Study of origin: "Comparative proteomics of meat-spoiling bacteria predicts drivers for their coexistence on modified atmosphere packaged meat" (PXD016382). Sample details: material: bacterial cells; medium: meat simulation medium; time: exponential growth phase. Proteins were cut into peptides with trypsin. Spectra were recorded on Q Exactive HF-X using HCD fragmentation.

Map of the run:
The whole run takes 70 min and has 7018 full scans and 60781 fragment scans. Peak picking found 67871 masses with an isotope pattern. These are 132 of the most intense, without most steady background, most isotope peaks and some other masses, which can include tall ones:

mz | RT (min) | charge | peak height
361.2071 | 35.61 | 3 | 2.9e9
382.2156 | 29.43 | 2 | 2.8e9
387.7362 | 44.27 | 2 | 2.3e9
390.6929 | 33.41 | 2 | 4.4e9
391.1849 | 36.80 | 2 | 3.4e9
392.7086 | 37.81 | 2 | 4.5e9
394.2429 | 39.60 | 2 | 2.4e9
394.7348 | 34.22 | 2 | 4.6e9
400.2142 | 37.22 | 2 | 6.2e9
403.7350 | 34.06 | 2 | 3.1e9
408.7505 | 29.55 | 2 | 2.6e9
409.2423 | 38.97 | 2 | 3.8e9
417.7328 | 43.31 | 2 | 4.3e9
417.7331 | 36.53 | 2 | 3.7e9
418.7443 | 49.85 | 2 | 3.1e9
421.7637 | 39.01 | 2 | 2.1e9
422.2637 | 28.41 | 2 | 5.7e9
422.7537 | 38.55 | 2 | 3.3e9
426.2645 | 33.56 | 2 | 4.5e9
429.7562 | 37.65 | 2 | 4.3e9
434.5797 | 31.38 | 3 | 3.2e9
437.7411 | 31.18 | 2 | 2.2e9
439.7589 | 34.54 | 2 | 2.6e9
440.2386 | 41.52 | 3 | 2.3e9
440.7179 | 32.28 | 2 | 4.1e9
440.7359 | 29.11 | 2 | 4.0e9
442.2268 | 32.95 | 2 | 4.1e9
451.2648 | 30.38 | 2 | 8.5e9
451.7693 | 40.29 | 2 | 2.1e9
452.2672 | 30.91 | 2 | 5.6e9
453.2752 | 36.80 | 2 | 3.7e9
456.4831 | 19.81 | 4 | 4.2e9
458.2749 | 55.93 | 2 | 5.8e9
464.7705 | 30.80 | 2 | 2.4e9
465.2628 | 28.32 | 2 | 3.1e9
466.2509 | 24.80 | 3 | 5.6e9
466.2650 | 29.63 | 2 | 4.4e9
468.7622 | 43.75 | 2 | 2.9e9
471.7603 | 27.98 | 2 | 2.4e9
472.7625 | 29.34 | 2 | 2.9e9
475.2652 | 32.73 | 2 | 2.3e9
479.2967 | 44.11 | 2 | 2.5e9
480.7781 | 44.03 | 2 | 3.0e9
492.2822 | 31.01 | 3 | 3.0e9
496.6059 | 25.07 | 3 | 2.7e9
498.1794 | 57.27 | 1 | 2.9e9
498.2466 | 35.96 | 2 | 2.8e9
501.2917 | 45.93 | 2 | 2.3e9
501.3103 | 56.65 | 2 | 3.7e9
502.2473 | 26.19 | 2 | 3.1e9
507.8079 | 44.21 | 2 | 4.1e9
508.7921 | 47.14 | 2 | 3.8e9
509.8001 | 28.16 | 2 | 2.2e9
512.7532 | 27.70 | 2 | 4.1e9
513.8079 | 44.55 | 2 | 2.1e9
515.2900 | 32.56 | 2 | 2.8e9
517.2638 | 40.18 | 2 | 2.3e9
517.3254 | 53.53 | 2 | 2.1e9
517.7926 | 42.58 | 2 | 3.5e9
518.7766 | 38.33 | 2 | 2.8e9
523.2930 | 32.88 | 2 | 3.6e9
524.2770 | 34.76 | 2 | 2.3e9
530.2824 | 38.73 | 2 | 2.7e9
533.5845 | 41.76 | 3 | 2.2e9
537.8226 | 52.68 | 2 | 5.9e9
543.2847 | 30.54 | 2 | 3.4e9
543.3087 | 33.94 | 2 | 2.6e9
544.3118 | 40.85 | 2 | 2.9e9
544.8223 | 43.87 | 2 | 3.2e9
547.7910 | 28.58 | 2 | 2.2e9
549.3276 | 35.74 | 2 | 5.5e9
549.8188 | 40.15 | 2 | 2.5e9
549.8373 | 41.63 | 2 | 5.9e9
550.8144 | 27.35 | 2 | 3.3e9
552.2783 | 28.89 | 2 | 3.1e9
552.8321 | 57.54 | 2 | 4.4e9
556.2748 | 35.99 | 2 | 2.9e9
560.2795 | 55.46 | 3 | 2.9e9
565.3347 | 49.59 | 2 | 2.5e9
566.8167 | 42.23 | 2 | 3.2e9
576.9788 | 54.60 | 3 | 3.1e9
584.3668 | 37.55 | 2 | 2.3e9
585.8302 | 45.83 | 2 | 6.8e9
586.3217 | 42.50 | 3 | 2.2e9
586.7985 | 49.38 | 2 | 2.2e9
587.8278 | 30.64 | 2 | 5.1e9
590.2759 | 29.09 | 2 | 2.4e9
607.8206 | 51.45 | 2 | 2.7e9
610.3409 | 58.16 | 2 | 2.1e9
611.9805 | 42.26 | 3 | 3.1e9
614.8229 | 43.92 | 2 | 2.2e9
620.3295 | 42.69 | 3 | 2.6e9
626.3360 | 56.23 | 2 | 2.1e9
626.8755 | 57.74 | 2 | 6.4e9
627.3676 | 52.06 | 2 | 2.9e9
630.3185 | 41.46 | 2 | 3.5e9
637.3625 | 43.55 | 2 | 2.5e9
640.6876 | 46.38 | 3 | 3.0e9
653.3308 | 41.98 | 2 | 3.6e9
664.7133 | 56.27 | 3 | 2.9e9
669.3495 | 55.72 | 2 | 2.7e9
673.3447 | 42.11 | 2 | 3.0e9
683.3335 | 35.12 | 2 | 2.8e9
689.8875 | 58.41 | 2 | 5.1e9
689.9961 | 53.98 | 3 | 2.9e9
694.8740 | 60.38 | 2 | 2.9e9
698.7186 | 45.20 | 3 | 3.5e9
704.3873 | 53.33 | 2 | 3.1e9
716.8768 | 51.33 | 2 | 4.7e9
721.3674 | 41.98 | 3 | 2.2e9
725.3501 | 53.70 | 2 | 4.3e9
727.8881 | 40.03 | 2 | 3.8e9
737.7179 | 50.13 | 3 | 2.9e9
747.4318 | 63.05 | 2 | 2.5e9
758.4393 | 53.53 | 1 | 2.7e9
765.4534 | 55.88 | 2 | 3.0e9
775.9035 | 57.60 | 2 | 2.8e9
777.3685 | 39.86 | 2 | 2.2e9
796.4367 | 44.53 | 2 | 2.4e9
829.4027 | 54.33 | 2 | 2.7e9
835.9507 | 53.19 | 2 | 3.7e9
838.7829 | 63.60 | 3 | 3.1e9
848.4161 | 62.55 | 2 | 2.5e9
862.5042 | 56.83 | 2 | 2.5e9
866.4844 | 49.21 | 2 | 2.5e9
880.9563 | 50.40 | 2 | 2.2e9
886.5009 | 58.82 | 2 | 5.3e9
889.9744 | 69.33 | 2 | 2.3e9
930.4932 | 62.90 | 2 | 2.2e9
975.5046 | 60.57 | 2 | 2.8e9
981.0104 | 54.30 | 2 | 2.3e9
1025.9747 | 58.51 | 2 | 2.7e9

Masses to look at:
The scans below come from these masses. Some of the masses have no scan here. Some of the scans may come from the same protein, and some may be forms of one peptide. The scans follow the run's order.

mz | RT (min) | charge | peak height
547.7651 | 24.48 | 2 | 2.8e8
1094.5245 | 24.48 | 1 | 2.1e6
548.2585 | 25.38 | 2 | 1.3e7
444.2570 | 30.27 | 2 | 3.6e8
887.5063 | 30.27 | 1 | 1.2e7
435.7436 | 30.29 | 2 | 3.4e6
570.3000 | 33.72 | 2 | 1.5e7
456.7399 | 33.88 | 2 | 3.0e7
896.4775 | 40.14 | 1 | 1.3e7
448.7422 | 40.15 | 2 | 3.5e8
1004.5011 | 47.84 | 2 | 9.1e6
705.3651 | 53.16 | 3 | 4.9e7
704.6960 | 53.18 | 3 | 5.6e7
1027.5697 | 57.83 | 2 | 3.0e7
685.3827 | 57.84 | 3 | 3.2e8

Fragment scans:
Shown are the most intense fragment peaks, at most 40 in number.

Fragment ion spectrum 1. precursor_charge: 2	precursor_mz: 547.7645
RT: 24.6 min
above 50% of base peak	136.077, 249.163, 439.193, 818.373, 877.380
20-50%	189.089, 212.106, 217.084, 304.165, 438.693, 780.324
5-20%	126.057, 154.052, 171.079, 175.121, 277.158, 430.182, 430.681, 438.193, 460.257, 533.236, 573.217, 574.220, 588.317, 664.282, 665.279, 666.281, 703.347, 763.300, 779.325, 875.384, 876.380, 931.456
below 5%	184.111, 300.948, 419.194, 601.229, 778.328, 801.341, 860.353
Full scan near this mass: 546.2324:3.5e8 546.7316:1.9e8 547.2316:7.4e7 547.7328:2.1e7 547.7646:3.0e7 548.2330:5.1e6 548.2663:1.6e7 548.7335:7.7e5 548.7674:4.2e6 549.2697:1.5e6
Annotated peaks: imm(Y) 136.077, a2 249.163, b2 277.158, y5 460.257, y6 588.317, y7 703.347, y8-NH3 801.341, y8 818.373, b8-NH3 860.353, b8 877.380, y9 931.456
Best hit: YIDDQGNAAK [0.99]
Protein: Phosphoglucomutase (C122C_0454, A0ABP2B375)
Looks chimeric with: SEPNMNDER (2+, m/z 546.23): y1 175.121, b2 217.084, y2 304.165, y3 419.194, y4 533.236, y5 664.282, y6 778.328, y7 875.384

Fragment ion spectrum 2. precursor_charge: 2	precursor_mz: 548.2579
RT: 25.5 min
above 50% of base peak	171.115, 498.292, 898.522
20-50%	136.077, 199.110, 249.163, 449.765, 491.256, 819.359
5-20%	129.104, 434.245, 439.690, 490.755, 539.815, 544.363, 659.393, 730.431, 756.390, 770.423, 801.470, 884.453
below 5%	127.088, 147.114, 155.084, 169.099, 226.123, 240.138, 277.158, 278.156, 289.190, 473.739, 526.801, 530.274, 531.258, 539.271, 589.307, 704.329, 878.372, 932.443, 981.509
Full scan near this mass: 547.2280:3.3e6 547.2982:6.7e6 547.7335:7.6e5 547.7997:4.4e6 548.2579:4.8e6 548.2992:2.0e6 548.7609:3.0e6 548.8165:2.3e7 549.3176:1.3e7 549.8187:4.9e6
Compared with scan 1, this peptide measures about 0.99 Da heavier. The peaks in common include that scan's b2. Shifted by that mass: that scan's y6 to 589.307, y7 to 704.329, y8 to 819.359, y9 to 932.443.
Annotated peaks: y1-H2O 129.104, imm(Y) 136.077, y1 147.114, a2 249.163, b2 277.158, y3 289.190, y6 589.307, y7 704.329, y8 819.359, y9 932.443
Best hit: YIDDQGN[+0.9840]AAK [0.75]; alternatively YIDDQ[+0.9840]GNAAK [0.10]
The peaks do not settle the modification site.
Protein: Phosphoglucomutase (C122C_0454, A0ABP2B375)

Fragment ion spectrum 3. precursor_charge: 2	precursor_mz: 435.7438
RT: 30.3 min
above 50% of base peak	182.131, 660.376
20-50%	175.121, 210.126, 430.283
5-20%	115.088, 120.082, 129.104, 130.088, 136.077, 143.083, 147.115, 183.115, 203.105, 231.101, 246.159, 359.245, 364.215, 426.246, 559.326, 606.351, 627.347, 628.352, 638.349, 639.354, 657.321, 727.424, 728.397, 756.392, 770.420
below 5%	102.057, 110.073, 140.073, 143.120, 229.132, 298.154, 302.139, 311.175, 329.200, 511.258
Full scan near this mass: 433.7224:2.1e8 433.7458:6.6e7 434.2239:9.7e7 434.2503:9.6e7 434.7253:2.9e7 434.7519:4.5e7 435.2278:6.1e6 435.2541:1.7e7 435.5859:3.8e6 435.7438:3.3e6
Annotated peaks: imm(E) 102.057, y1 175.121, a2 183.115, y2-NH3 229.132, y2 246.159, TEA internal 302.139, y3 359.245, y4 430.283, y5 559.326, y6 660.376
Best hit: [-17.0265]-QVTEALAR [0.99]
Protein: Phosphoglucomutase (C122C_0454, A0ABP2B375)

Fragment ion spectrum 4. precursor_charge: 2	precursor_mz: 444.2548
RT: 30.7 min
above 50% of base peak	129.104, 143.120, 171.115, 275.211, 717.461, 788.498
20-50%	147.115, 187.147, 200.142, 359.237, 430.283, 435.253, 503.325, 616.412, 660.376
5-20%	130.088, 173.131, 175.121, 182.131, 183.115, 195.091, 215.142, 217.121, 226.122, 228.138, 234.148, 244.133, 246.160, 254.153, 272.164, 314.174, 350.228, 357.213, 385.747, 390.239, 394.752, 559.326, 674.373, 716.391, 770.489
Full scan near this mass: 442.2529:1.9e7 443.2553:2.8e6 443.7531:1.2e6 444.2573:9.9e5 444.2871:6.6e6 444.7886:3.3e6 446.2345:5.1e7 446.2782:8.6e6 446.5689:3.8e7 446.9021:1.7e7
Compared with scan 3, this peptide measures about 17.02 Da heavier. The peaks in common include that scan's y1, y2, y4, y5 and y6.
Annotated peaks: y1 175.121, a2 200.142, b2 228.138, y2 246.160, y4 430.283, p-H2O++ 435.253, y5 559.326, y6 660.376
Best hit: QVTEALAR [0.99]
Protein: Phosphoglucomutase (C122C_0454, A0ABP2B375)

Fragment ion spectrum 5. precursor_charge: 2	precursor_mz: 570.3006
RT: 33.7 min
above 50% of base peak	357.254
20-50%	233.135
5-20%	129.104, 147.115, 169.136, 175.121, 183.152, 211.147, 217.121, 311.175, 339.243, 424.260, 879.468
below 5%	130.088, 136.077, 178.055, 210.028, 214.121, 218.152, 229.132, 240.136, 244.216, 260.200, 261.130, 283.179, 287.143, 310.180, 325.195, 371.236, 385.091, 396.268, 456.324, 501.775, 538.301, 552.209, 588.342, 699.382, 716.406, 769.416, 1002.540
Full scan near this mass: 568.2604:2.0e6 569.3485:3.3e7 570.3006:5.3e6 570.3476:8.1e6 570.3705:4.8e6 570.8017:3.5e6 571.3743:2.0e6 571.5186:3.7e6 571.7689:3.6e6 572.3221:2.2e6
Annotated peaks: y1-H2O 129.104, y1-NH3 130.088, imm(Y) 136.077, y1 147.115, y2 218.152, a2 233.135, b2 261.130, p-CH4SO++ 538.301, y5 588.342, y6-NH3 699.382, y6 716.406, y7 879.468
Best hit: M[+15.9949]IYQEQLAK [0.99]
Protein: Phosphoglucomutase (C122C_0454, A0ABP2B375)

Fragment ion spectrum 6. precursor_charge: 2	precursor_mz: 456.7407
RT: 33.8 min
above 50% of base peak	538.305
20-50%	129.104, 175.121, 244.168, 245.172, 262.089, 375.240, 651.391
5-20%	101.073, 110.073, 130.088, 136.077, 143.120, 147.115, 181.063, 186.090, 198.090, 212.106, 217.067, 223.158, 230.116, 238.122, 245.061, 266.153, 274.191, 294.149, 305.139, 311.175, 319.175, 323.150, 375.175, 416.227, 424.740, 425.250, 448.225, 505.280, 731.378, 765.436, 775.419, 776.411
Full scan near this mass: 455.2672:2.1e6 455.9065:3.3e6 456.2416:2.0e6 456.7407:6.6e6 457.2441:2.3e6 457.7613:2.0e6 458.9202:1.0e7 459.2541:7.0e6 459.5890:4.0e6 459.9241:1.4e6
Annotated peaks: imm(Y) 136.077, y1 175.121, b2-CH4SO 198.090, b2-NH3 245.061, b2 262.089, y2 274.191, b3-CH4SO 311.175, b3 375.175, y3 375.240, p-CH4SO++ 424.740, p-NH3++ 448.225, y4 538.305, y5 651.391, y6 765.436
Best hit: M[+15.9949]NIYTVR [0.99]
Protein: Phosphoglucomutase (C122C_0454, A0ABP2B375)

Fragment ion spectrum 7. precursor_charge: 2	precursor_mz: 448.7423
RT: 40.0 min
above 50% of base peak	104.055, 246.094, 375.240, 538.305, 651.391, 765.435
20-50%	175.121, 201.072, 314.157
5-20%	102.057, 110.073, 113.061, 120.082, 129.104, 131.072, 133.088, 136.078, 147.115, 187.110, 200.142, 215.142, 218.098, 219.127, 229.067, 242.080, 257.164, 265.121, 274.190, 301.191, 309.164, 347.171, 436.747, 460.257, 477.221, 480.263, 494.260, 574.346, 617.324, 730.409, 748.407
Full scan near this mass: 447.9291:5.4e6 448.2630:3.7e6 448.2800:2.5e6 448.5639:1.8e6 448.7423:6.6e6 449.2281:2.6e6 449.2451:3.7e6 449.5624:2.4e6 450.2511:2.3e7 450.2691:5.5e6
Relative to scan 6, this peptide measures about 16.00 Da lighter. The peaks in common include that scan's y1, y2, y3, y4, y5 and y6. Moved by the same mass: that scan's b2 to 246.094.
Annotated peaks: imm(M) 104.055, imm(Y) 136.078, y1 175.121, a2 218.098, b2-NH3 229.067, b2 246.094, y2-NH3 257.164, YT internal 265.121, y2 274.190, y3 375.240, y4 538.305, y5 651.391, y6-NH3 748.407, y6 765.435
Best hit: MNIYTVR [0.99]
Protein: Phosphoglucomutase (C122C_0454, A0ABP2B375)

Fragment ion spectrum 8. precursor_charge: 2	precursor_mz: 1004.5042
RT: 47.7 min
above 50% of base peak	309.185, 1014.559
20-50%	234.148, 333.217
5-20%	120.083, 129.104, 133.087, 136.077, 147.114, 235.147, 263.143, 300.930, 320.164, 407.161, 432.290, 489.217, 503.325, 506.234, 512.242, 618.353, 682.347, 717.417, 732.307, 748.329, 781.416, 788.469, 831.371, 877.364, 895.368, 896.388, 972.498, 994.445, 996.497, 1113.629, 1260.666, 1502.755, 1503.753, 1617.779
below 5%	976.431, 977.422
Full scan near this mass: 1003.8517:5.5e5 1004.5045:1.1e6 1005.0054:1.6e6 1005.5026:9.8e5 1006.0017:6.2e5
Annotated peaks: y1-H2O 129.104, imm(Y) 136.077, y1 147.114, y2 234.148, a2 235.147, b2 263.143, b3 320.164, y3 333.217, YGAD internal 407.161, y4 432.290, y5 503.325, b5 506.234, PEAVD internal 512.242, y6 618.353, y7 717.417, b8 748.329, y8 788.469, b9-CH4SO 831.371, b9-H2O 877.364, b9 895.368, p-CH4SO++ 972.498, b10-H2O 976.431, b10-NH3 977.422, b10 994.445, y10 1014.559, y11 1113.629, y12 1260.666, y15 1502.755, y15 iso1 1503.753, y16 1617.779
Best hit: VYGADGGQM[+15.9949]VPEAVDAVVSK [0.99]
Protein: Phosphoglucomutase (C122C_0454, A0ABP2B375)

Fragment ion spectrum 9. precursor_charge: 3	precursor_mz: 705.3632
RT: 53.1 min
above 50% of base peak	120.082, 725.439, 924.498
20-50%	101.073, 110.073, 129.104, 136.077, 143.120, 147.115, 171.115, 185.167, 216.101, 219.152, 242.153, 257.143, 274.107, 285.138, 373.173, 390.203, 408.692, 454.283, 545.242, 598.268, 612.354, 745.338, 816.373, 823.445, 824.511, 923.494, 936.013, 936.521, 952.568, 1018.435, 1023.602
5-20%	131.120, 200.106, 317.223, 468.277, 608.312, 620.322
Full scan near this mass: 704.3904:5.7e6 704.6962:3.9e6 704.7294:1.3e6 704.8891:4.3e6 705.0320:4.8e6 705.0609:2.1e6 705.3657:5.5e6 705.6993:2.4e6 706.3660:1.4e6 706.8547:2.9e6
Annotated peaks: imm(Q) 101.073, imm(H) 110.073, imm(F) 120.082, y1-H2O 129.104, GI-CO internal 143.120, y1 147.115, GI internal 171.115, AQ internal 200.106, a2 257.143, ASD internal 274.107, b2 285.138, y3 317.223, b6++ 373.173, b7++ 408.692, y4 454.283, y9-NH3++ 468.277, b10++ 545.242, b5 598.268, y6 612.354, y7 725.439, b6 745.338, b7 816.373, y8 824.511, y9 952.568, b9 1018.435, y10 1023.602
Best hit: HFSPEFASDAAQVLSAHGIK with an M+2 precursor [0.99]
Protein: Phosphoglucomutase (C122C_0454, A0ABP2B375)

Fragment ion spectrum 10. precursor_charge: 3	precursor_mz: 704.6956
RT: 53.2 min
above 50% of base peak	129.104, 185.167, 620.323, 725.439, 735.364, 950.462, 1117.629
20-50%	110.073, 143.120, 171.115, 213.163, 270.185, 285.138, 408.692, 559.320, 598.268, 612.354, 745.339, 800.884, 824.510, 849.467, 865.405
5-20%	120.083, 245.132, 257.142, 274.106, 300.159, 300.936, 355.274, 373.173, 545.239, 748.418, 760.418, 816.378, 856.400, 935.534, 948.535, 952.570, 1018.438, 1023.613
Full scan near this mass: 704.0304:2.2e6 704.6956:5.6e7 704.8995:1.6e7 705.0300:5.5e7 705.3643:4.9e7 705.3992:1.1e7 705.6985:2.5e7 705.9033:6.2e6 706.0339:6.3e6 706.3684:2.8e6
Annotated peaks: imm(H) 110.073, imm(F) 120.083, y1-H2O 129.104, a2 257.142, ASD internal 274.106, b2 285.138, b6++ 373.173, b7++ 408.692, b10++ 545.239, b5 598.268, y6 612.354, y7 725.439, b6 745.339, b7 816.378, y8 824.510, y9-NH3 935.534, y9 952.570, b9 1018.438, y10 1023.613
Best hit: HFSPEFASDAAQVLSAHGIK [0.99]
Protein: Phosphoglucomutase (C122C_0454, A0ABP2B375)

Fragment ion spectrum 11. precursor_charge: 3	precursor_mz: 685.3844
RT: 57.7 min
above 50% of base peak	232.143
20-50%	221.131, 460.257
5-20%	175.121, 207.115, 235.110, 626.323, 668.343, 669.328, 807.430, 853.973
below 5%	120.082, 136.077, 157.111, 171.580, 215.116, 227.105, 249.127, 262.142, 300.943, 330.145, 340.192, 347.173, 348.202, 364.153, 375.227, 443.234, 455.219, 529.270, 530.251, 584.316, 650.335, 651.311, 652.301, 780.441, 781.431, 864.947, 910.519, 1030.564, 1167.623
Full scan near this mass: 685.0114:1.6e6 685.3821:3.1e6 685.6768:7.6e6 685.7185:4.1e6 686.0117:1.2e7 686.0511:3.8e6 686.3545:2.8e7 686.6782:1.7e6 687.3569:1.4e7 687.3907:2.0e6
Annotated peaks: imm(F) 120.082, imm(Y) 136.077, y1-H2O 157.111, y1 175.121, a2 207.115, b2 235.110, PEL internal 340.192, b6 669.328, y14++ 780.441, y15++ 853.973, y16++ 910.519
Best hit: AYLFSSLRPTPELSFAVR [0.90]
Protein: Phosphoglucomutase (C122C_0454, A0ABP2B375)

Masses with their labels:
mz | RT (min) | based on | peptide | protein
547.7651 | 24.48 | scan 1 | YIDDQGNAAK | Phosphoglucomutase (A0ABP2B375)
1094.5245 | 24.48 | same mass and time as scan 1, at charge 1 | YIDDQGNAAK | Phosphoglucomutase (A0ABP2B375)
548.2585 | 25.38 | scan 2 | YIDDQGN[+0.9840]AAK (site uncertain) | Phosphoglucomutase (A0ABP2B375)
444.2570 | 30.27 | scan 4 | QVTEALAR | Phosphoglucomutase (A0ABP2B375)
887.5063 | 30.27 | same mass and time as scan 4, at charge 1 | QVTEALAR | Phosphoglucomutase (A0ABP2B375)
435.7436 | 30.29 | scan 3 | [-17.0265]-QVTEALAR | Phosphoglucomutase (A0ABP2B375)
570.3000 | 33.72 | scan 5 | M[+15.9949]IYQEQLAK | Phosphoglucomutase (A0ABP2B375)
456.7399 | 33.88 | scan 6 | M[+15.9949]NIYTVR | Phosphoglucomutase (A0ABP2B375)
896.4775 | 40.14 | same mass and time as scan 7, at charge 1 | MNIYTVR | Phosphoglucomutase (A0ABP2B375)
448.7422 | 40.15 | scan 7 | MNIYTVR | Phosphoglucomutase (A0ABP2B375)
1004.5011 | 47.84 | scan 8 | VYGADGGQM[+15.9949]VPEAVDAVVSK | Phosphoglucomutase (A0ABP2B375)
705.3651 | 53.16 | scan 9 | HFSPEFASDAAQVLSAHGIK with an M+2 precursor | Phosphoglucomutase (A0ABP2B375)
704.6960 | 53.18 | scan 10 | HFSPEFASDAAQVLSAHGIK | Phosphoglucomutase (A0ABP2B375)
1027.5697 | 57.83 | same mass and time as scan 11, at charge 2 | AYLFSSLRPTPELSFAVR | Phosphoglucomutase (A0ABP2B375)
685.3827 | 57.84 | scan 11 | AYLFSSLRPTPELSFAVR | Phosphoglucomutase (A0ABP2B375)

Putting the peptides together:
- Scans 1, 2, 3, 4, 5, 6, 7, 8, 9, 10 and 11: 7 peptides of Phosphoglucomutase (C122C_0454, A0ABP2B375). These scans cover residues 1-9, 57-81, 93-130 and 154-173 of its 566 residues.